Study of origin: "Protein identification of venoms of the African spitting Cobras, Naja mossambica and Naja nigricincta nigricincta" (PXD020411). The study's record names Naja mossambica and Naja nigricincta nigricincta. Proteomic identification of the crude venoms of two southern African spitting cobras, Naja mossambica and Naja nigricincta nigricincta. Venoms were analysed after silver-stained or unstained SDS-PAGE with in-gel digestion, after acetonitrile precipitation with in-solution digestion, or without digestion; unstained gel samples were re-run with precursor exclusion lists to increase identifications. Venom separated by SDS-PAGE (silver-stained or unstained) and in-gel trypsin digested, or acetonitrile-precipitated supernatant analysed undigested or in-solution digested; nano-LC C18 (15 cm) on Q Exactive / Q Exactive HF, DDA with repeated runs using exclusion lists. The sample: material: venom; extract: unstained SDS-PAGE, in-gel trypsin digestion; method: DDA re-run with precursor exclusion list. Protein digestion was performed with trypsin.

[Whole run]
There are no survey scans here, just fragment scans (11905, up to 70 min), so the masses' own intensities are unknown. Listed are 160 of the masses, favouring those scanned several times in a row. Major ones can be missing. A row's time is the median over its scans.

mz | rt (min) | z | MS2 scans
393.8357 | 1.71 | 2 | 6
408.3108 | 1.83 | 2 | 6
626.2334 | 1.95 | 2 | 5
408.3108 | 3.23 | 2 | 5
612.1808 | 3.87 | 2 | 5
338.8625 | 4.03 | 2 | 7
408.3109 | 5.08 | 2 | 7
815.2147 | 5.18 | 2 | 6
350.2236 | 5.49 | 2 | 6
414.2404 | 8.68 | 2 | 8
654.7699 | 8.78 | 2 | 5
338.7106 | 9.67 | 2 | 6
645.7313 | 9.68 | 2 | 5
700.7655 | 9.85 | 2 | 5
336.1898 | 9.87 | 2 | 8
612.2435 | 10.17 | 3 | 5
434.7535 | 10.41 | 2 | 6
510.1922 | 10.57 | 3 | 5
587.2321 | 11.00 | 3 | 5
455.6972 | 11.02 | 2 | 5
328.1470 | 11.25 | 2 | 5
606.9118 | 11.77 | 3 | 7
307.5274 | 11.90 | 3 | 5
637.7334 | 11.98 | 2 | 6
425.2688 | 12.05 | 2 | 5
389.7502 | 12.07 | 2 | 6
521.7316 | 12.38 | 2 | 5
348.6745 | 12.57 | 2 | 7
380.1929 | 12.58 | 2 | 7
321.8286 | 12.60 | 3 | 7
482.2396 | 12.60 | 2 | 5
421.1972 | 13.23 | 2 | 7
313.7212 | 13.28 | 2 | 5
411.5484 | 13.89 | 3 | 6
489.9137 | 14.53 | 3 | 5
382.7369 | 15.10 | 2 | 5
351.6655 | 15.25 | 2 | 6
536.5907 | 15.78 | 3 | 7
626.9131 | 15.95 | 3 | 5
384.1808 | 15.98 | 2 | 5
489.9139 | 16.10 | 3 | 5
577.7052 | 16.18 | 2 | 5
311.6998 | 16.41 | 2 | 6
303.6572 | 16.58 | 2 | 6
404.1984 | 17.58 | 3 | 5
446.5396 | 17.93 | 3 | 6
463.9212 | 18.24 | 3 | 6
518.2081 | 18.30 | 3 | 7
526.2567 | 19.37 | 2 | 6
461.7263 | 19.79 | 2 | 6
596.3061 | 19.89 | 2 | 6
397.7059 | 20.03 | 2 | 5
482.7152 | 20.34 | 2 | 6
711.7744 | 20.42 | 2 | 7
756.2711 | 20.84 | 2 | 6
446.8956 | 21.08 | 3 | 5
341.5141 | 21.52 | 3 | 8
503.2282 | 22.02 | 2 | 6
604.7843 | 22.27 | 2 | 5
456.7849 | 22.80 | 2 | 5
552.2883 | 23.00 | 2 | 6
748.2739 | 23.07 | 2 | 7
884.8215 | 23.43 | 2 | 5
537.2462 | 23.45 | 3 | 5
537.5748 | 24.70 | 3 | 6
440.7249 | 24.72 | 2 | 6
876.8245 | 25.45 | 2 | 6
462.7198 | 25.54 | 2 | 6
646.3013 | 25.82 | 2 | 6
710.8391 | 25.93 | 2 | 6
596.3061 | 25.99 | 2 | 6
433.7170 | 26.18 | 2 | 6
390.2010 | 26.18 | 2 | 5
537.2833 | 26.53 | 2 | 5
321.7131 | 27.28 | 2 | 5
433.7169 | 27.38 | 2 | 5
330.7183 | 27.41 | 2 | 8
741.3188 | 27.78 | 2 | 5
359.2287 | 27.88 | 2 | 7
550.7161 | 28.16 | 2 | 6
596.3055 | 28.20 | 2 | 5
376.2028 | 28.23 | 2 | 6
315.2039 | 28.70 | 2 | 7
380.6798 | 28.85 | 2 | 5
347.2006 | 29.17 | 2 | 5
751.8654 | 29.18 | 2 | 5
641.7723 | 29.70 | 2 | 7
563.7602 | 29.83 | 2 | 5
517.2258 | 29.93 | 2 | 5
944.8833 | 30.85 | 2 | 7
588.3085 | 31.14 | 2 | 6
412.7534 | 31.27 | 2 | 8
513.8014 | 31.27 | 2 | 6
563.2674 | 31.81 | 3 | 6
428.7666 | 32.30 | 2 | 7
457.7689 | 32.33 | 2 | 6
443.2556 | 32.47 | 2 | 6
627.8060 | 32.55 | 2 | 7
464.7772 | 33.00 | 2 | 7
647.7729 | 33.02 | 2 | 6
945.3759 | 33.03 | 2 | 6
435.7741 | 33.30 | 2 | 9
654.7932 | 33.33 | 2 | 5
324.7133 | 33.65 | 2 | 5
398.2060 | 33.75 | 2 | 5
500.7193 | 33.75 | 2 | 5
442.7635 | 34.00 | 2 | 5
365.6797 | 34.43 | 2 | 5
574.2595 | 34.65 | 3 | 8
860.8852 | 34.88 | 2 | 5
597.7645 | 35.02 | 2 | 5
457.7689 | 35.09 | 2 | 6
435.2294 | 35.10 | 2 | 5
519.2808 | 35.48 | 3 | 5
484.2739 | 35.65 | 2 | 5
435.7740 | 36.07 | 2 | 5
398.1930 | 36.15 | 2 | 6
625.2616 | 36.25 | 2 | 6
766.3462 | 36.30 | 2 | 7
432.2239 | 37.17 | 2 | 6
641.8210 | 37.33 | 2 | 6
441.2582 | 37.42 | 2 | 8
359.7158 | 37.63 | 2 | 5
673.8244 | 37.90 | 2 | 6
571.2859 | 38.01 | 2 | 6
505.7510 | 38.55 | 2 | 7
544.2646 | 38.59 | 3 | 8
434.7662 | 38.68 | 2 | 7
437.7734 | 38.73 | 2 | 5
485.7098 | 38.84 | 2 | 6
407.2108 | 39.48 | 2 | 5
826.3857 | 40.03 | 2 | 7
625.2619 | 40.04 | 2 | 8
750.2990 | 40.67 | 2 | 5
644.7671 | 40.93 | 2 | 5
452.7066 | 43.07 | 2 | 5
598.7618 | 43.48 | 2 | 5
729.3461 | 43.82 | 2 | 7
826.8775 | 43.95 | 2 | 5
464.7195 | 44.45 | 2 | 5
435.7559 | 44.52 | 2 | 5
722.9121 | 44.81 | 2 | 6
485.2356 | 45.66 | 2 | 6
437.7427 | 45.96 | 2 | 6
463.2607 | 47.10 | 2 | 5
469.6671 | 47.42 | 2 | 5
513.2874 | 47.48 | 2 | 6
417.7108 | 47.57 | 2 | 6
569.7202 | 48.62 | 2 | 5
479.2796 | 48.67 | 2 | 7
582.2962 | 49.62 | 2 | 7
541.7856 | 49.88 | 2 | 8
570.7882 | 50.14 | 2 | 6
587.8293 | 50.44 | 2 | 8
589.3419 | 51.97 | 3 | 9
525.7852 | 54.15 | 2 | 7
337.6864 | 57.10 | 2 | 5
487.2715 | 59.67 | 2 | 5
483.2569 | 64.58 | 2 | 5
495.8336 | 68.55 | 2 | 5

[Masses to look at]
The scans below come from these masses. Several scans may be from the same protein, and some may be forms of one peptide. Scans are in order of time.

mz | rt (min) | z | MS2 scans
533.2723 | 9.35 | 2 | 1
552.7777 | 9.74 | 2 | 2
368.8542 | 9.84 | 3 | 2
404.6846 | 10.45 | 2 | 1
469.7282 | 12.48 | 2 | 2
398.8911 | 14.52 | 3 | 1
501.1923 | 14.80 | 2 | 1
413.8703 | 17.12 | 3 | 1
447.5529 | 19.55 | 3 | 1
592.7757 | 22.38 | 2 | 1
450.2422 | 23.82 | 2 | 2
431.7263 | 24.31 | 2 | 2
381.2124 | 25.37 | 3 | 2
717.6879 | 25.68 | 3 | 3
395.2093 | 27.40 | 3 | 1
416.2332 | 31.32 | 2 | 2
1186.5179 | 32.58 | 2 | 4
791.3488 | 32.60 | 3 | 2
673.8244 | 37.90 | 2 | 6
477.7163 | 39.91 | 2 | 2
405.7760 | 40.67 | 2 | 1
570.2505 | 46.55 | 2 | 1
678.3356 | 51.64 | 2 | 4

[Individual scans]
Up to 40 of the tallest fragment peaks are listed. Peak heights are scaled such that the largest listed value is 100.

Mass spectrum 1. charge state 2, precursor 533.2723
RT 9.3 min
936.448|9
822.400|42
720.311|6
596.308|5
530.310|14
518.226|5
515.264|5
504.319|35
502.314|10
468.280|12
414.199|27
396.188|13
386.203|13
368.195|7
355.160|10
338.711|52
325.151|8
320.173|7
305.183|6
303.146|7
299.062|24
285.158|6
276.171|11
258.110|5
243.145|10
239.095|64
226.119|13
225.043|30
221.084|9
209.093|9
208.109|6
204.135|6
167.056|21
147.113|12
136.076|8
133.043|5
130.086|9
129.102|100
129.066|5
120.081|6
Fragment assignments: 147.11 y1, 204.14 y2, 305.18 y3, 596.31 y5, 822.40 y7, 936.45 y8, 243.15 b2, 129.10 y1-H2O, 130.09 y1-NH3, 226.12 b2-NH3, 136.08 Imm-Y
Sequence: KNPEQYTGK selected as M+1
Reliability: almost certain, 99%
From: Hyaluronidase (A0A8C6VRG8, Naja naja)

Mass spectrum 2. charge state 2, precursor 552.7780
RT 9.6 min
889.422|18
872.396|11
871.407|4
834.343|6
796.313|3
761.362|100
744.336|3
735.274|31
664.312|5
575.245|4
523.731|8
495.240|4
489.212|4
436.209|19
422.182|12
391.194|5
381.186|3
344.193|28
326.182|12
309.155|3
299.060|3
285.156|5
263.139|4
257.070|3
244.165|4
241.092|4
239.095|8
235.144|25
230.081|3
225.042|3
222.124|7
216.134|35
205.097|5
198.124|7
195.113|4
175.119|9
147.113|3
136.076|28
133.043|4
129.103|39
Fragment assignments: 175.12 y1, 422.18 y3, 664.31 y5, 761.36 y6, 381.19 y6^2, 889.42 y7, 216.13 b2, 344.19 b3, 744.34 y6-NH3, 871.41 y7-H2O, 872.40 y7-NH3, 436.21 y7-H2O^2, 198.12 b2-H2O, 326.18 b3-H2O, 133.04 Imm-C(cam)
Sequence: SKQPLESC(+57.02)R
Reliability: almost certain, 99%
From: Ectonucleotide pyrophosphatase/phosphodiesterase 3 (ENPP3, A0A8C6V7L7, Naja naja)

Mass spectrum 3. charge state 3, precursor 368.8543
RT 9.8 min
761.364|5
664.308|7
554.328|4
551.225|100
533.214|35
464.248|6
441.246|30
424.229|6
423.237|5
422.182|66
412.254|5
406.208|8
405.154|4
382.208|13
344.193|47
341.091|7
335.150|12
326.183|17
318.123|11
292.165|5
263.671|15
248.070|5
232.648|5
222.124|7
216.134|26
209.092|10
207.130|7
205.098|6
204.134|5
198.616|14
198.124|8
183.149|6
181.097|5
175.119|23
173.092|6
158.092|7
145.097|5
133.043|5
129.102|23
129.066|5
The same neutral mass as scan 2, in a different charge state and at about the same time. Recurring here: that scan's b2, b3, y1, y3, y5 and y6.
Fragment assignments: 175.12 y1, 335.15 y2, 422.18 y3, 551.23 y4, 664.31 y5, 761.36 y6, 216.13 b2, 344.19 b3, 441.25 b4, 554.33 b5, 158.09 y1-NH3, 318.12 y2-NH3, 405.15 y3-NH3, 533.21 y4-H2O, 198.12 b2-H2O, 326.18 b3-H2O, 423.24 b4-H2O, 248.07 int. SC(+57.02), 133.04 Imm-C(cam)
Sequence: SKQPLESC(+57.02)R
Reliability: almost certain, 99%
From: Ectonucleotide pyrophosphatase/phosphodiesterase 3 (ENPP3, A0A8C6V7L7, Naja naja)

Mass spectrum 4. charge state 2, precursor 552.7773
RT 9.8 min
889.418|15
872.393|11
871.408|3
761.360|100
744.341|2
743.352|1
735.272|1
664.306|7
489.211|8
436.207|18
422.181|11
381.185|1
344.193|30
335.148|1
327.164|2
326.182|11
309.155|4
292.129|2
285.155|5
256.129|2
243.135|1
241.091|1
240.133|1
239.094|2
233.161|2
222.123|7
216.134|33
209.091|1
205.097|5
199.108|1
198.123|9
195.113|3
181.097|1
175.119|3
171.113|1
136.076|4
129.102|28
Same neutral mass as scan 3, at another charge and at about the same time. Recurring here: that scan's b2, b3, y1, y2, y3, y5 and y6.
Fragment assignments: 175.12 y1, 335.15 y2, 422.18 y3, 664.31 y5, 761.36 y6, 381.19 y6^2, 889.42 y7, 216.13 b2, 344.19 b3, 743.35 y6-H2O, 744.34 y6-NH3, 871.41 y7-H2O, 872.39 y7-NH3, 436.21 y7-H2O^2, 198.12 b2-H2O, 199.11 b2-NH3, 326.18 b3-H2O, 327.16 b3-NH3, 243.14 int. LE
Sequence: SKQPLESC(+57.02)R
Reliability: almost certain, 99%
From: Ectonucleotide pyrophosphatase/phosphodiesterase 3 (ENPP3, A0A8C6V7L7, Naja naja)

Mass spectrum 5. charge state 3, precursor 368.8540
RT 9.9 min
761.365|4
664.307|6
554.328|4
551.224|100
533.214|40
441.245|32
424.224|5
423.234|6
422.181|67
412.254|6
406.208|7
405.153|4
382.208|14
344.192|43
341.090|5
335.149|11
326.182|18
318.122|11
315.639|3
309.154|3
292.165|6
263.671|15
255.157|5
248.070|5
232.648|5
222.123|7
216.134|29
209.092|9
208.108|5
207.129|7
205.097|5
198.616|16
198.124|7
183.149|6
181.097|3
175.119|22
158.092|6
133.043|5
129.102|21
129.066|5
The same neutral mass as scan 4, in a different charge state and at about the same time. Recurring here: scan 4's b2, b3, y1, y2, y3, y5 and y6.
Fragment assignments: 175.12 y1, 335.15 y2, 422.18 y3, 551.22 y4, 664.31 y5, 761.37 y6, 216.13 b2, 344.19 b3, 441.25 b4, 554.33 b5, 158.09 y1-NH3, 318.12 y2-NH3, 405.15 y3-NH3, 533.21 y4-H2O, 198.12 b2-H2O, 326.18 b3-H2O, 423.23 b4-H2O, 248.07 int. SC(+57.02), 133.04 Imm-C(cam)
Sequence: SKQPLESC(+57.02)R
Reliability: almost certain, 99%
From: Ectonucleotide pyrophosphatase/phosphodiesterase 3 (ENPP3, A0A8C6V7L7, Naja naja)

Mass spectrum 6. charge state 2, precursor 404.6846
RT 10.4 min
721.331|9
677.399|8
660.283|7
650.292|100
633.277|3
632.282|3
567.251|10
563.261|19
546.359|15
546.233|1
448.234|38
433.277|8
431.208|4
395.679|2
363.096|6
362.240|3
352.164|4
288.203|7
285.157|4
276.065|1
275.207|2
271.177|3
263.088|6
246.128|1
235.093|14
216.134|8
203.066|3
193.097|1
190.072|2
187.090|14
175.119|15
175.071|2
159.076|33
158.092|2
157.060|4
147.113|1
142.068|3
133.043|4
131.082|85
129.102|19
Fragment assignments: 175.12 y1, 288.20 y2, 448.23 y3, 563.26 y4, 650.29 y5, 721.33 y6, 159.08 b2, 158.09 y1-NH3, 271.18 y2-NH3, 431.21 y3-NH3, 546.23 y4-NH3, 632.28 y5-H2O, 352.16 y6-H2O^2, 131.08 a2, 395.68 precursor-H2O^2, 175.07 int. SD-CO, 203.07 int. SD, 276.07 int. DC(+57.02), 363.10 int. SDC(+57.02), 133.04 Imm-C(cam)
Sequence: SASDC(+57.02)LR
Reliability: almost certain, 99%
From: Ectonucleotide pyrophosphatase/phosphodiesterase 3 (ENPP3, A0A8C6V7L7, Naja naja)

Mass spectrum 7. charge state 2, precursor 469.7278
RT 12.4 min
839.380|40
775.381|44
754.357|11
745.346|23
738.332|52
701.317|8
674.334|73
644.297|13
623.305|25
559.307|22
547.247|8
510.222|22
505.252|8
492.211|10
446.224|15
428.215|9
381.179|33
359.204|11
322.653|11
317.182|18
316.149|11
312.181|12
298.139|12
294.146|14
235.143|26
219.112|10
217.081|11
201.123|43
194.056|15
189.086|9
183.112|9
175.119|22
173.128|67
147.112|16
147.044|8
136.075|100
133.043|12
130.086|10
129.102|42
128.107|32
Fragment assignments: 147.11 y1, 294.15 y2, 381.18 y3, 510.22 y4, 623.31 y5, 738.33 y6, 839.38 y7, 201.12 b2, 316.15 b3, 129.10 y1-H2O, 130.09 y1-NH3, 317.18 y3-CH4SO, 446.22 y4-CH4SO, 492.21 y4-H2O, 559.31 y5-CH4SO, 674.33 y6-CH4SO, 775.38 y7-CH4SO, 183.11 b2-H2O, 298.14 b3-H2O, 173.13 a2
Sequence: VTDIESM(+15.99)K
Reliability: almost certain, 99%
From: Phospholipase B-like (PLBD1, A0A8C6Y4D9, Naja naja)

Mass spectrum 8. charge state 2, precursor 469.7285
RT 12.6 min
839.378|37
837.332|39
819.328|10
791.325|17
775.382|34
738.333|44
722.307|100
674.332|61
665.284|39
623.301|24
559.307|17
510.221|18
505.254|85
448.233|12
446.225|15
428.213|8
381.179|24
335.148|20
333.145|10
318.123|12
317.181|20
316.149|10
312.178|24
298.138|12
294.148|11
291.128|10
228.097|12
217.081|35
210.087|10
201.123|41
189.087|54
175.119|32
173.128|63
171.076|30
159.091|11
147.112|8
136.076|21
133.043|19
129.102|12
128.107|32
Same precursor as scan 7 and at about the same time. The peaks in common include that scan's b3, y1, y2, y3, y4, y5, y6 and y7.
Fragment assignments: 147.11 y1, 294.15 y2, 381.18 y3, 510.22 y4, 623.30 y5, 738.33 y6, 839.38 y7, 201.12 b2, 316.15 b3, 129.10 y1-H2O, 317.18 y3-CH4SO, 446.23 y4-CH4SO, 559.31 y5-CH4SO, 674.33 y6-CH4SO, 775.38 y7-CH4SO, 298.14 b3-H2O, 173.13 a2
Sequence: VTDIESM(+15.99)K
Reliability: almost certain, 99%
From: Phospholipase B-like (PLBD1, A0A8C6Y4D9, Naja naja)

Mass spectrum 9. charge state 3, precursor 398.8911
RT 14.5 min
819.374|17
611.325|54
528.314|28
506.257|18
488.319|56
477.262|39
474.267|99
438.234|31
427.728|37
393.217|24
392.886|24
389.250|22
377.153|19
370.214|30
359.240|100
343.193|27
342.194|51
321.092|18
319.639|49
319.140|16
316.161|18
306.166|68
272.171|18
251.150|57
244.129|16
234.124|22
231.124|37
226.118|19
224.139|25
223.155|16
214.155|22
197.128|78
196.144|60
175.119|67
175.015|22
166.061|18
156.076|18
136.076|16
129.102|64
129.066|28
Fragment assignments: 175.12 y1, 359.24 y3, 474.27 y4, 611.33 y5, 306.17 y5^2, 370.21 y6^2, 427.73 y7^2, 477.26 y8^2, 224.14 b2-H2O, 438.23 b4-H2O, 214.16 a2, 392.89 precursor-H2O^3, 393.22 precursor-NH3^3, 244.13 int. DK
Sequence: QIVDKHN(+0.98)ALR
Reliability: almost certain, 99%
From: ShKT domain-containing protein (A0A8C7E3S7, Naja naja)

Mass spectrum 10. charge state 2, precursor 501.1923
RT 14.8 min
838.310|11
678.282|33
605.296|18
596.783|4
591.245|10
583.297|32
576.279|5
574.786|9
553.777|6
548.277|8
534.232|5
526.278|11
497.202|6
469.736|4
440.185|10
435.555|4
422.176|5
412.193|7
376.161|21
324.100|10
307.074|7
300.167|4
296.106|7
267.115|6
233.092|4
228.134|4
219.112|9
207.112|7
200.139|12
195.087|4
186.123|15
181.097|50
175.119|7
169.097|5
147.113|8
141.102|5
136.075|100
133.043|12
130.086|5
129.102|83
Fragment assignments: 376.16 y3, 534.23 y5, 591.25 y6, 678.28 y7, 838.31 y8, 324.10 b2, 296.11 a2, 133.04 Imm-C(cam), 136.08 Imm-Y
Sequence: YC(+57.02)SGGTHGY
Reliability: almost certain, 99%
From: Ectonucleotide pyrophosphatase/phosphodiesterase 3 (ENPP3, A0A8C6V7L7, Naja naja)

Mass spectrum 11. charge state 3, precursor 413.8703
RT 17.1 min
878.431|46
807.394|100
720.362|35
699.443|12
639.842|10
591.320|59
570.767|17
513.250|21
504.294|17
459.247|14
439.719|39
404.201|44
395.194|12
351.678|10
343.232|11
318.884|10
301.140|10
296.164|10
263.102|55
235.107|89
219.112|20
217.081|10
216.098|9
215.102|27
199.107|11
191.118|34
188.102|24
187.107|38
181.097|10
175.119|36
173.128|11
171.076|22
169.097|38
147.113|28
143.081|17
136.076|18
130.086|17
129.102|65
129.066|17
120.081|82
Fragment assignments: 175.12 y1, 591.32 y5, 296.16 y5^2, 720.36 y6, 807.39 y7, 404.20 y7^2, 878.43 y8, 439.72 y8^2, 513.25 y9^2, 570.77 y10^2, 215.10 b2, 351.68 y6-H2O^2, 395.19 y7-H2O^2, 187.11 a2, 191.12 int. FA-CO, 217.08 int. SE, 219.11 int. FA, 235.11 int. DF-CO, 263.10 int. DF, 120.08 Imm-F
Sequence: VDFASESSNKR
Reliability: almost certain, 99%
From: ShKT domain-containing protein (A0A8C7E3S7, Naja naja)

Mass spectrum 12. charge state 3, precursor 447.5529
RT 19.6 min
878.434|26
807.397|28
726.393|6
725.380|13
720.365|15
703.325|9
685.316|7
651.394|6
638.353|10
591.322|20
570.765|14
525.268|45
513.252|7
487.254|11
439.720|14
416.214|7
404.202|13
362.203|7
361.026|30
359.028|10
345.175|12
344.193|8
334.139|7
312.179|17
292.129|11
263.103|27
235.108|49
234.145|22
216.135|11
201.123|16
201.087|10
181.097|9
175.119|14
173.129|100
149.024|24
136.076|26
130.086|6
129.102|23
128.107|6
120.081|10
Compared with scan 11, the neutral mass is about 101.05 Da heavier. Recurring here: that scan's y5, y6, y7, y7^2, y8, y8^2, y9^2 and y10^2.
Fragment assignments: 175.12 y1, 591.32 y5, 720.37 y6, 807.40 y7, 404.20 y7^2, 878.43 y8, 439.72 y8^2, 513.25 y9^2, 570.77 y10^2, 201.12 b2, 173.13 a2, 235.11 int. DF-CO, 263.10 int. DF, 334.14 int. DFA, 120.08 Imm-F
Sequence: TVDFASESSNKR
Reliability: almost certain, 99%
From: ShKT domain-containing protein (A0A8C7E3S7, Naja naja)

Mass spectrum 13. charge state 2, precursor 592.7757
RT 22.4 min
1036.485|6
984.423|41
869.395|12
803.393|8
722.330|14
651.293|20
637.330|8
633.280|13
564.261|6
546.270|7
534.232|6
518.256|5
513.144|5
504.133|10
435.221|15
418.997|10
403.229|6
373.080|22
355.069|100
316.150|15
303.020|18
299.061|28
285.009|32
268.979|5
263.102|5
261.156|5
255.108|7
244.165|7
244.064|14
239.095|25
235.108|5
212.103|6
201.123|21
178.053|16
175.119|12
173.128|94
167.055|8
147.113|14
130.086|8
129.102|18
Relative to scan 12, this peptide measures about 156.10 Da lighter. Recurring here: scan 12's b2. Moved by the same mass: that scan's y5 to 435.22 (y4 here), y6 to 564.26 (y5 here), y7 to 651.29 (y6 here), y8 to 722.33 (y7 here).
Fragment assignments: 147.11 y1, 261.16 y2, 435.22 y4, 564.26 y5, 651.29 y6, 722.33 y7, 869.40 y8, 984.42 y9, 201.12 b2, 316.15 b3, 129.10 y1-H2O, 130.09 y1-NH3, 633.28 y6-H2O, 173.13 a2, 235.11 int. DF-CO, 263.10 int. DF
Sequence: TVDFASESSNK
Reliability: almost certain, 99%
From: ShKT domain-containing protein (A0A8C7E3S7, Naja naja)

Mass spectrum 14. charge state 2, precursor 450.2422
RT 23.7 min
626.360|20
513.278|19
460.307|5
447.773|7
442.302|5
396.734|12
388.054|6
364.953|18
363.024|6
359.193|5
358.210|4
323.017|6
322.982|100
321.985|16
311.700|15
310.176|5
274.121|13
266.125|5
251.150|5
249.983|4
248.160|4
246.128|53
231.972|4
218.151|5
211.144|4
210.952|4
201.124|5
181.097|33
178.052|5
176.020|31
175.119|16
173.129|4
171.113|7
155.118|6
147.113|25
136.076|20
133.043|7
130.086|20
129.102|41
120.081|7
Fragment assignments: 147.11 y1, 248.16 y2, 513.28 y4, 626.36 y5, 274.12 b2, 129.10 y1-H2O, 130.09 y1-NH3, 358.21 y3-H2O, 359.19 y3-NH3, 133.04 a1, 246.13 a2
Sequence: C(+57.02)LLHQTK
Reliability: highly likely, 95%
From: Ectonucleotide pyrophosphatase/phosphodiesterase 3 (ENPP3, A0A8C6V7L7, Naja naja)

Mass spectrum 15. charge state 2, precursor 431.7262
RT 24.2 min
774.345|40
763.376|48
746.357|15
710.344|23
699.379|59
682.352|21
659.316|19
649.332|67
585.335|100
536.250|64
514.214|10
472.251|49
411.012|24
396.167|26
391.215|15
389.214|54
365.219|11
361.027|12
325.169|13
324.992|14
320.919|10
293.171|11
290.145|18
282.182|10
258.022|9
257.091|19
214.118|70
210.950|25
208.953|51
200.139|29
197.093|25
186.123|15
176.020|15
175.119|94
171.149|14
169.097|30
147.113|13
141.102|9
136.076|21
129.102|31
Fragment assignments: 175.12 y1, 290.15 y2, 389.21 y3, 536.25 y4, 649.33 y5, 325.17 y5^2, 763.38 y6, 214.12 b2, 472.25 y4-CH4SO, 585.34 y5-CH4SO, 293.17 y5-CH4SO^2, 699.38 y6-CH4SO, 197.09 b2-NH3, 186.12 a2
Sequence: VNLM(+15.99)VDR
Reliability: almost certain, 99%
From: Ectonucleotide pyrophosphatase/phosphodiesterase 3 (ENPP3, A0A8C6V7L7, Naja naja)

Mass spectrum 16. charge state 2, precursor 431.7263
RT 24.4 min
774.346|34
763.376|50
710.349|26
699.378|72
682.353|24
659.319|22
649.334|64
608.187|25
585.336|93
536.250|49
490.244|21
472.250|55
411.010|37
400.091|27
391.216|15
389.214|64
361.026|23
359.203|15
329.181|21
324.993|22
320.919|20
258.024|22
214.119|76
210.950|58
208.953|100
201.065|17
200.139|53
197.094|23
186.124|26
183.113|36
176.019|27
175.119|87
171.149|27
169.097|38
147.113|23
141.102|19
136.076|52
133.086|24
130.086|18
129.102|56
Same precursor as scan 15 and at about the same time. Recurring here: scan 15's b2, y1, y3, y4, y5 and y6.
Fragment assignments: 175.12 y1, 389.21 y3, 536.25 y4, 649.33 y5, 763.38 y6, 214.12 b2, 472.25 y4-CH4SO, 585.34 y5-CH4SO, 699.38 y6-CH4SO, 197.09 b2-NH3, 186.12 a2
Sequence: VNLM(+15.99)VDR
Reliability: almost certain, 99%
From: Ectonucleotide pyrophosphatase/phosphodiesterase 3 (ENPP3, A0A8C6V7L7, Naja naja)

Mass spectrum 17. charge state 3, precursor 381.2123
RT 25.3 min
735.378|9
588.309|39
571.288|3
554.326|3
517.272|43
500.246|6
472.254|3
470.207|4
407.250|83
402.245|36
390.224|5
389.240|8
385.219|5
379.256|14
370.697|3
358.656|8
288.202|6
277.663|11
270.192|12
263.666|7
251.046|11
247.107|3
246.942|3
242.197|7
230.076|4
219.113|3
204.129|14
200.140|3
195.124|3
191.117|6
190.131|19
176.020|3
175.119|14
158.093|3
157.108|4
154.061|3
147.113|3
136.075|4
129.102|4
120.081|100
Fragment assignments: 175.12 y1, 288.20 y2, 402.25 y3, 517.27 y4, 588.31 y5, 735.38 y6, 270.19 b2, 407.25 b3, 204.13 b3^2, 277.66 b4^2, 370.70 b6^2, 157.11 y1-H2O, 158.09 y1-NH3, 385.22 y3-NH3, 500.25 y4-NH3, 571.29 y5-NH3, 389.24 b3-H2O, 390.22 b3-NH3, 195.12 b3-H2O^2, 242.20 a2, 379.26 a3, 191.12 int. FA-CO, 219.11 int. FA, 230.08 int. N(+0.98)N, 120.08 Imm-F
Sequence: RLHFAN(+0.98)NIR
Reliability: almost certain, 99%
From: Ectonucleotide pyrophosphatase/phosphodiesterase 3 (ENPP3, A0A8C6V7L7, Naja naja)

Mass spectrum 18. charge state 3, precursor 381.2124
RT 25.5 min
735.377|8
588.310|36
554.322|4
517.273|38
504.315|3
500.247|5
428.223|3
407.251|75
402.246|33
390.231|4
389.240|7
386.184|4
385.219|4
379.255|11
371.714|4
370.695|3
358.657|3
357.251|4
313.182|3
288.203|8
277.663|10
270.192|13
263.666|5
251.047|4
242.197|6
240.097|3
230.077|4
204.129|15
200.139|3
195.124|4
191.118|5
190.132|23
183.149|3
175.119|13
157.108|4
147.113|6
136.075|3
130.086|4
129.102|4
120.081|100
The same precursor as scan 17 and at about the same time. Recurring here: that scan's b4^2, b6^2, y1, y2, y3, y4, y5 and y6.
Fragment assignments: 175.12 y1, 288.20 y2, 402.25 y3, 517.27 y4, 588.31 y5, 735.38 y6, 270.19 b2, 407.25 b3, 204.13 b3^2, 554.32 b4, 277.66 b4^2, 313.18 b5^2, 370.70 b6^2, 157.11 y1-H2O, 385.22 y3-NH3, 500.25 y4-NH3, 389.24 b3-H2O, 195.12 b3-H2O^2, 242.20 a2, 379.26 a3, 230.08 int. N(+0.98)N, 120.08 Imm-F
Sequence: RLHFAN(+0.98)NIR
Reliability: almost certain, 99%
From: Ectonucleotide pyrophosphatase/phosphodiesterase 3 (ENPP3, A0A8C6V7L7, Naja naja)

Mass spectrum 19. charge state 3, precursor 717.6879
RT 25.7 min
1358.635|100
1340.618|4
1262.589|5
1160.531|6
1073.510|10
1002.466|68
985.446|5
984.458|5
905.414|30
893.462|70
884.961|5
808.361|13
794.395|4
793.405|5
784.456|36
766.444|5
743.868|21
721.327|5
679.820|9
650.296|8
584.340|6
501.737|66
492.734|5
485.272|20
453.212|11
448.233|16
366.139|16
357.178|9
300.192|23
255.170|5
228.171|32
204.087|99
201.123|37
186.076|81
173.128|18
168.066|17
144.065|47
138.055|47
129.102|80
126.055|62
Fragment assignments: 448.23 y3, 650.30 y5, 721.33 y6, 808.36 y7, 905.41 y8, 453.21 y8^2, 1002.47 y9, 501.74 y9^2, 1073.51 y10, 1160.53 y11, 1358.64 y13, 679.82 y13^2, 743.87 y14^2, 793.41 y15^2, 201.12 b2, 300.19 b3, 784.46 b8, 984.46 y9-H2O, 985.45 y9-NH3, 492.73 y9-H2O^2, 1340.62 y13-H2O, 766.44 b8-H2O, 173.13 a2, 138.06 HexNAc fragment oxonium, 144.07 HexNAc fragment oxonium, 168.07 HexNAc-2H2O oxonium, 186.08 HexNAc-H2O oxonium, 204.09 HexNAc oxonium, 366.14 HexHexNAc oxonium, 893.46 Y0^2, 228.17 int. VK, 357.18 int. PTSA
Sequence: SLVKPTSAPPSASDC(+57.02)LR plus O-linked sugar of composition HexNAc1Hex1 (+365.132 Da), site not determined
Reliability: highly likely, 90%
From: Ectonucleotide pyrophosphatase/phosphodiesterase 3 (ENPP3, A0A8C6V7L7, Naja naja)

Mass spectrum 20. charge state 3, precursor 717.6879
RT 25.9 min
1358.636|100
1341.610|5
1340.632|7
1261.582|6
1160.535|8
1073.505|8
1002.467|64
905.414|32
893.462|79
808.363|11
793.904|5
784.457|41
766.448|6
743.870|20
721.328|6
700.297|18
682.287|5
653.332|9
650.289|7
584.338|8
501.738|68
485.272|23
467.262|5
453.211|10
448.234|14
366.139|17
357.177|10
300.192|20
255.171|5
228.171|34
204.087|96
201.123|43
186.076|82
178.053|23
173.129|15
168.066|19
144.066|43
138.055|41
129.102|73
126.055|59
Fragment assignments: 448.23 y3, 650.29 y5, 721.33 y6, 808.36 y7, 905.41 y8, 453.21 y8^2, 1002.47 y9, 501.74 y9^2, 1073.51 y10, 1160.54 y11, 1261.58 y12, 1358.64 y13, 743.87 y14^2, 201.12 b2, 300.19 b3, 784.46 b8, 1340.63 y13-H2O, 1341.61 y13-NH3, 766.45 b8-H2O, 173.13 a2, 138.06 HexNAc fragment oxonium, 144.07 HexNAc fragment oxonium, 168.07 HexNAc-2H2O oxonium, 186.08 HexNAc-H2O oxonium, 204.09 HexNAc oxonium, 366.14 HexHexNAc oxonium, 893.46 Y0^2, 228.17 int. VK, 357.18 int. PTSA
Sequence: SLVKPTSAPPSASDC(+57.02)LR and O-linked sugar of composition HexNAc1Hex1 (+365.132 Da), position not fixed by the fragments
Reliability: highly likely, 90%
From: Ectonucleotide pyrophosphatase/phosphodiesterase 3 (ENPP3, A0A8C6V7L7, Naja naja)

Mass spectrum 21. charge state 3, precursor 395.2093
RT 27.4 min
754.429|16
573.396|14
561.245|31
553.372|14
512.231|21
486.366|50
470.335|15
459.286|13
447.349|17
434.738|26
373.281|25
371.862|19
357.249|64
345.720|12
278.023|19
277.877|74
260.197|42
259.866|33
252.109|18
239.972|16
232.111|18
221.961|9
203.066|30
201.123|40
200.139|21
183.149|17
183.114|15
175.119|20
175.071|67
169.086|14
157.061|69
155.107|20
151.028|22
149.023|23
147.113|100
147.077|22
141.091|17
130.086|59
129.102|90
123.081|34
Fragment assignments: 147.11 y1, 260.20 y2, 357.25 y3, 470.34 y4, 754.43 y6, 434.74 y7^2, 203.07 b2, 129.10 y1-H2O, 130.09 y1-NH3, 553.37 y5-CH4SO, 175.07 a2, 512.23 int. INHM(+15.99)
Sequence: SDINHM(+15.99)IPLK
Reliability: highly likely, 95%
From: Hyaluronidase (A0A8C6VRG8, Naja naja)

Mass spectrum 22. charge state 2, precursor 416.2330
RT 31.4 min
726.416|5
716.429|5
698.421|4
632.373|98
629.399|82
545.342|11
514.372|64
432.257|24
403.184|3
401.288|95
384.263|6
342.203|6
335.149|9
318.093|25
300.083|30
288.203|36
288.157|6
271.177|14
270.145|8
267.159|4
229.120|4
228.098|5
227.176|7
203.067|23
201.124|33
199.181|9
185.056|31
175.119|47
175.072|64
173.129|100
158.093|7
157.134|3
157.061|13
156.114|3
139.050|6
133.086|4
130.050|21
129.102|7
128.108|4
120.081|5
Fragment assignments: 175.12 y1, 288.20 y2, 401.29 y3, 514.37 y4, 629.40 y5, 716.43 y6, 203.07 b2, 318.09 b3, 158.09 y1-NH3, 271.18 y2-NH3, 384.26 y3-NH3, 698.42 y6-H2O, 185.06 b2-H2O, 300.08 b3-H2O, 175.07 a2, 199.18 int. LL-CO, 201.12 int. DL-CO, 227.18 int. LL, 229.12 int. DL, 342.20 int. DLL
Sequence: DSDLLLR
Reliability: almost certain, 99%
From: Sphingomyelin phosphodiesterase 4 (SMPD4, A0A8C6YEF7, Naja naja)

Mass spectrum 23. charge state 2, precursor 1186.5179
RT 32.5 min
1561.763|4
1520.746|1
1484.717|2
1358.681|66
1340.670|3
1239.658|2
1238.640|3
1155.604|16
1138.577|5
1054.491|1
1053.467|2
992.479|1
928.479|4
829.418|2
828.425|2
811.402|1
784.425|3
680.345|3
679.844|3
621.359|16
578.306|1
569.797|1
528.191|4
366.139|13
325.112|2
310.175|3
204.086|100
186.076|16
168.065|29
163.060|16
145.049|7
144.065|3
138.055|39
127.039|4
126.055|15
Fragment assignments: 310.18 y2, 621.36 y5, 784.43 y6, 928.48 y8, 828.43 b8-H2O, 829.42 b8-NH3, 992.48 b9-NH3, 138.06 HexNAc fragment oxonium, 144.07 HexNAc fragment oxonium, 168.07 HexNAc-2H2O oxonium, 186.08 HexNAc-H2O oxonium, 204.09 HexNAc oxonium, 366.14 HexHexNAc oxonium, 528.19 Hex2HexNAc oxonium, 578.31 Y0^2, 679.84 Y1^2, 1155.60 Y0, 1358.68 Y1, 1561.76 Y2, 680.35 Y1^2+i
Sequence: IN(+1216.42)GSYPTIYK
Reliability: highly likely, 90%
From: Ectonucleotide pyrophosphatase/phosphodiesterase 3 (ENPP3, A0A8C6V7L7, Naja naja)

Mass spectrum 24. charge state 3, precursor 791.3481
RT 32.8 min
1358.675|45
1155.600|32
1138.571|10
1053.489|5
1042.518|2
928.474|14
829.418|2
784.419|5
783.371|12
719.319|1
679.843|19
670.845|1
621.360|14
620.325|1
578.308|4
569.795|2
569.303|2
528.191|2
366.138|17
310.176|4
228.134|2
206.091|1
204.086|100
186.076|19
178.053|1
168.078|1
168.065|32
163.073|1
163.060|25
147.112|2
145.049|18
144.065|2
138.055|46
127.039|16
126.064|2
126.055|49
Fragment assignments: 147.11 y1, 310.18 y2, 621.36 y5, 784.42 y6, 928.47 y8, 1042.52 y9, 228.13 b2, 138.06 HexNAc fragment oxonium, 144.07 HexNAc fragment oxonium, 168.07 HexNAc-2H2O oxonium, 186.08 HexNAc-H2O oxonium, 204.09 HexNAc oxonium, 366.14 HexHexNAc oxonium, 528.19 Hex2HexNAc oxonium, 578.31 Y0^2, 679.84 Y1^2, 1155.60 Y0, 1358.68 Y1
Sequence: IN(+1216.42)GSYPTIYK
Reliability: highly likely, 90%
From: Ectonucleotide pyrophosphatase/phosphodiesterase 3 (ENPP3, A0A8C6V7L7, Naja naja)

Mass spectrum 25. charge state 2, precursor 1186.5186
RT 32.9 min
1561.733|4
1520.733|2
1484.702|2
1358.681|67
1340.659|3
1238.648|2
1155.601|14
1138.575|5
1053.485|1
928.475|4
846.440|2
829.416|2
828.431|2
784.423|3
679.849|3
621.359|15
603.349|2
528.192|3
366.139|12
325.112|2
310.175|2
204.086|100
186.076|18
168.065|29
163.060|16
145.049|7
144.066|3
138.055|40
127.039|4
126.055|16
Fragment assignments: 310.18 y2, 621.36 y5, 784.42 y6, 928.48 y8, 846.44 b8, 603.35 y5-H2O, 828.43 b8-H2O, 138.06 HexNAc fragment oxonium, 144.07 HexNAc fragment oxonium, 168.07 HexNAc-2H2O oxonium, 186.08 HexNAc-H2O oxonium, 204.09 HexNAc oxonium, 366.14 HexHexNAc oxonium, 528.19 Hex2HexNAc oxonium, 679.85 Y1^2, 1155.60 Y0, 1358.68 Y1
Sequence: IN(+1216.42)GSYPTIYK
Reliability: highly likely, 90%
From: Ectonucleotide pyrophosphatase/phosphodiesterase 3 (ENPP3, A0A8C6V7L7, Naja naja)

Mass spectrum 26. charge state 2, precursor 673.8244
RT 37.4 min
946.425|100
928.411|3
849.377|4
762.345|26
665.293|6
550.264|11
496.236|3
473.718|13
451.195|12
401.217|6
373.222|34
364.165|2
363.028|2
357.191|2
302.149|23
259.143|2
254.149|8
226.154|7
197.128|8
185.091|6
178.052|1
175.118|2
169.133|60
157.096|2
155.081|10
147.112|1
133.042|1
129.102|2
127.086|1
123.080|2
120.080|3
Fragment assignments: 147.11 y1, 364.17 y3, 451.20 y4, 550.26 y5, 665.29 y6, 762.35 y7, 849.38 y8, 946.43 y9, 473.72 y9^2, 302.15 b3, 401.22 b4, 129.10 y1-H2O, 928.41 y9-H2O, 373.22 a4, 127.09 int. GP-CO, 155.08 int. GP, 157.10 int. PS-CO, 169.13 int. PV-CO, 185.09 int. PS, 197.13 int. PV, 254.15 int. GPV, 496.24 int. PSPDV, 120.08 Imm-F, 133.04 Imm-C(cam)
Sequence: FGPVPSPDVSGC(+57.02)K
Reliability: almost certain, 99%
From: Ectonucleotide pyrophosphatase/phosphodiesterase 3 (ENPP3, A0A8C6V7L7, Naja naja)

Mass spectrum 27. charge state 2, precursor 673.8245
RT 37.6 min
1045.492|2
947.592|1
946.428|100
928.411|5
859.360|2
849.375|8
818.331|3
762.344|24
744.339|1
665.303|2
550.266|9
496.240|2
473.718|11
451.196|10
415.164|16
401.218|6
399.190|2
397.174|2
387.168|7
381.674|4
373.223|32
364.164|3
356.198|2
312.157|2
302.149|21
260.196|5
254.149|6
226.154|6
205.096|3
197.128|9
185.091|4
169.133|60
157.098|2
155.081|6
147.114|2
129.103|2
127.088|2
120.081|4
Same precursor as scan 26 and at about the same time. Recurring here: scan 26's y1, y3, y4, y5, y7, y8, y9 and y9^2.
Fragment assignments: 147.11 y1, 364.16 y3, 451.20 y4, 550.27 y5, 762.34 y7, 381.67 y7^2, 849.38 y8, 946.43 y9, 473.72 y9^2, 1045.49 y10, 205.10 b2, 302.15 b3, 401.22 b4, 129.10 y1-H2O, 744.34 y7-H2O, 928.41 y9-H2O, 373.22 a4, 127.09 int. GP-CO, 155.08 int. GP, 157.10 int. PS-CO, 169.13 int. PV-CO, 185.09 int. PS, 197.13 int. PV, 254.15 int. GPV, 312.16 int. PDV, 397.17 int. PSPD, 496.24 int. PSPDV, 120.08 Imm-F
Sequence: FGPVPSPDVSGC(+57.02)K
Reliability: almost certain, 99%
From: Ectonucleotide pyrophosphatase/phosphodiesterase 3 (ENPP3, A0A8C6V7L7, Naja naja)

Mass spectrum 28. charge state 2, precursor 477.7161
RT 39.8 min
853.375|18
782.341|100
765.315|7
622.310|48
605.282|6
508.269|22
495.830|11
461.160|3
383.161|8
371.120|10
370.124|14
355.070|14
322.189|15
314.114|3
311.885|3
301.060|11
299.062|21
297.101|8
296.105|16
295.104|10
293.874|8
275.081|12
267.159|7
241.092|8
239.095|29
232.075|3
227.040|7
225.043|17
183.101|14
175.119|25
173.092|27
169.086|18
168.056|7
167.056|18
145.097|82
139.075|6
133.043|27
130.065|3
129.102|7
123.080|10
Fragment assignments: 175.12 y1, 322.19 y2, 508.27 y3, 622.31 y4, 782.34 y5, 853.38 y6, 173.09 b2, 605.28 y4-NH3, 765.32 y5-NH3, 383.16 y5-NH3^2, 145.10 a2, 232.08 int. AC(+57.02), 275.08 int. C(+57.02)N, 461.16 int. C(+57.02)NW, 133.04 Imm-C(cam)
Sequence: TAC(+57.02)NWFR
Reliability: almost certain, 99%
From: Ig-like domain-containing protein (A0A8C6Y1E1, Naja naja)

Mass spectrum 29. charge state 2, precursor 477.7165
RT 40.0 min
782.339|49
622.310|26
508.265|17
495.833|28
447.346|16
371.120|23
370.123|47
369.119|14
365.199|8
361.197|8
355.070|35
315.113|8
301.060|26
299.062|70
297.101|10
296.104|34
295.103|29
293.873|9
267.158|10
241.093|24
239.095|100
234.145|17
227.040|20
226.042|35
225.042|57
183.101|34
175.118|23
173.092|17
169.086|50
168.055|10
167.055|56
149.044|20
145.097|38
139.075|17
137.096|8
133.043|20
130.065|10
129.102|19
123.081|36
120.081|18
The same precursor as scan 28 and at about the same time. Shared peaks include scan 28's b2, y1, y3, y4 and y5.
Fragment assignments: 175.12 y1, 508.27 y3, 622.31 y4, 782.34 y5, 173.09 b2, 315.11 b3-H2O, 145.10 a2, 120.08 Imm-F, 133.04 Imm-C(cam)
Sequence: TAC(+57.02)NWFR
Reliability: highly likely, 95%
From: Ig-like domain-containing protein (A0A8C6Y1E1, Naja naja)

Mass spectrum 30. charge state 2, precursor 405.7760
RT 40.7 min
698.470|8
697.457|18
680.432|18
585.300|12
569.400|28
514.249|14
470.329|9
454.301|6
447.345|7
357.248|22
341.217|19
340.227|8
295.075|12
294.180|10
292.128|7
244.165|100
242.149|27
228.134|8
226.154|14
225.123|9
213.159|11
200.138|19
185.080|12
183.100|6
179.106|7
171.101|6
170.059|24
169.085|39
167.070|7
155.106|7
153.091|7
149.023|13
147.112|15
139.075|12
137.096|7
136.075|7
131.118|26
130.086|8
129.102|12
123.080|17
Fragment assignments: 147.11 y1, 244.17 y2, 357.25 y3, 470.33 y4, 569.40 y5, 697.46 y6, 242.15 b2, 341.22 b3, 454.30 b4, 129.10 y1-H2O, 130.09 y1-NH3, 226.15 y2-H2O, 680.43 y6-NH3, 225.12 b2-NH3, 200.14 int. QV-CO, 213.16 int. VI, 228.13 int. QV
Sequence: IQVILPK
Reliability: almost certain, 99%
From: Serpin family E member 2 (SERPINE2, A0A8C6XC39, Naja naja)

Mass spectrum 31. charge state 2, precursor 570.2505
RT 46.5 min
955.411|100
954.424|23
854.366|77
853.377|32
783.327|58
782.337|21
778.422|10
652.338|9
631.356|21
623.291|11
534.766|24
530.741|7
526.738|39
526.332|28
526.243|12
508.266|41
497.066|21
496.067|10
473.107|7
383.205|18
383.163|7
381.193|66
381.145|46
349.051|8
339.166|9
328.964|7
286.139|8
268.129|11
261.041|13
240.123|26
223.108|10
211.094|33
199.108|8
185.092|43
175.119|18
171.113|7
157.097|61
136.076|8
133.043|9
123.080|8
Fragment assignments: 175.12 y1, 508.27 y3, 623.29 y4, 783.33 y5, 854.37 y6, 955.41 y7, 526.74 y8^2, 185.09 b2, 286.14 b3, 268.13 b3-H2O, 339.17 b4-H2O, 157.10 a2, 171.11 int. PT-CO, 199.11 int. PT, 133.04 Imm-C(cam)
Sequence: SPTAC(+57.02)N(+0.98)WFR
Reliability: almost certain, 99%
From: Ig-like domain-containing protein (A0A8C6Y1E1, Naja naja)

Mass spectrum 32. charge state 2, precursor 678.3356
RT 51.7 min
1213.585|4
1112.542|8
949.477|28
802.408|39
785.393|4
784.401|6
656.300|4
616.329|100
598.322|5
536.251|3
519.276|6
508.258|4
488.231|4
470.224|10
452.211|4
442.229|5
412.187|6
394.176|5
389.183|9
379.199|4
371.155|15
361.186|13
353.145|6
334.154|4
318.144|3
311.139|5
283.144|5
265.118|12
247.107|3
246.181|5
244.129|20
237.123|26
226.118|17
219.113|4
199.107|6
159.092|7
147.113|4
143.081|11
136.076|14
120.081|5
Fragment assignments: 147.11 y1, 246.18 y2, 519.28 y5, 616.33 y6, 802.41 y7, 949.48 y8, 1112.54 y9, 1213.59 y10, 143.08 b2, 244.13 b3, 598.32 y6-H2O, 784.40 y7-H2O, 226.12 b3-H2O, 389.18 b4-H2O, 536.25 b5-H2O, 237.12 int. TY-CO, 247.11 int. TY-H2O, 265.12 int. TY, 283.14 int. YF-CO, 311.14 int. YF, 334.15 int. FW, 371.16 int. PGSE, 394.18 int. TYF-H2O, 412.19 int. TYF, 470.22 int. PGSEV, 488.23 int. FWPG, 120.08 Imm-F, 136.08 Imm-Y, 159.09 Imm-W
Sequence: AATYFWPGSEVK
Reliability: almost certain, 99%
From: Ectonucleotide pyrophosphatase/phosphodiesterase 3 (ENPP3, A0A8C6V7L7, Naja naja)

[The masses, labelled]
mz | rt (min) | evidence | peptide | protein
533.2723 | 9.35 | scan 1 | KNPEQYTGK selected as M+1 | Hyaluronidase (A0A8C6VRG8)
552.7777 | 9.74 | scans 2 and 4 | SKQPLESC(+57.02)R | ENPP3
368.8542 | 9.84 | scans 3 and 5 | SKQPLESC(+57.02)R | ENPP3
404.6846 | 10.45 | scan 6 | SASDC(+57.02)LR | ENPP3
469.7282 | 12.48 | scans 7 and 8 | VTDIESM(+15.99)K | PLBD1
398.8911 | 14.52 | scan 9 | QIVDKHN(+0.98)ALR | ShKT domain-containing protein (A0A8C7E3S7)
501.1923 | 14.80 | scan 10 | YC(+57.02)SGGTHGY | ENPP3
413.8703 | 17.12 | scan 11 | VDFASESSNKR | ShKT domain-containing protein (A0A8C7E3S7)
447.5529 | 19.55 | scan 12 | TVDFASESSNKR | ShKT domain-containing protein (A0A8C7E3S7)
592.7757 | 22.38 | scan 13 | TVDFASESSNK | ShKT domain-containing protein (A0A8C7E3S7)
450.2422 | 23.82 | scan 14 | C(+57.02)LLHQTK | ENPP3
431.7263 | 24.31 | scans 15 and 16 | VNLM(+15.99)VDR | ENPP3
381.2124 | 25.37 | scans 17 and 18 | RLHFAN(+0.98)NIR | ENPP3
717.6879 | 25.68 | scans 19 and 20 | SLVKPTSAPPSASDC(+57.02)LR with O-linked sugar of composition HexNAc1Hex1 (+365.132 Da) (unlocalised) | ENPP3
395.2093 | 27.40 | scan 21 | SDINHM(+15.99)IPLK | Hyaluronidase (A0A8C6VRG8)
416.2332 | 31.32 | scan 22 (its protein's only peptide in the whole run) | DSDLLLR | SMPD4 (rests on one peptide)
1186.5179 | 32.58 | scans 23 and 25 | IN(+1216.42)GSYPTIYK | ENPP3
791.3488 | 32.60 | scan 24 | IN(+1216.42)GSYPTIYK | ENPP3
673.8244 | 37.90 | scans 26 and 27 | FGPVPSPDVSGC(+57.02)K | ENPP3
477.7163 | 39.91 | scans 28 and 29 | TAC(+57.02)NWFR | Ig-like domain-containing protein (A0A8C6Y1E1)
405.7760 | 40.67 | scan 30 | IQVILPK | SERPINE2
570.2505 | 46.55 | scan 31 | SPTAC(+57.02)N(+0.98)WFR | Ig-like domain-containing protein (A0A8C6Y1E1)
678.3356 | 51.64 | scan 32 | AATYFWPGSEVK | ENPP3

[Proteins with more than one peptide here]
- Scans 1 and 21: 2 peptides of Hyaluronidase (A0A8C6VRG8, Naja naja). These scans cover residues 134-143 and 237-245 of its 468 residues.
- Scans 2, 3, 4, 5, 6, 10, 14, 15, 16, 17, 18, 19, 20, 23, 24, 25, 26, 27 and 32: 10 peptides of Ectonucleotide pyrophosphatase/phosphodiesterase 3 (ENPP3, A0A8C6V7L7, Naja naja). These scans cover residues 63-71, 282-303, 462-470, 474-480, 492-500, 579-591, 634-640 and 662-678 of its 889 residues.
- Scans 9, 11, 12 and 13: 4 peptides of ShKT domain-containing protein (A0A8C7E3S7, Naja naja). These scans cover residues 20-31 and 36-45 of its 238 residues.
- Scans 28, 29 and 31: 2 peptides of Ig-like domain-containing protein (A0A8C6Y1E1, Naja naja). These scans cover residues 58-66 of its 367 residues.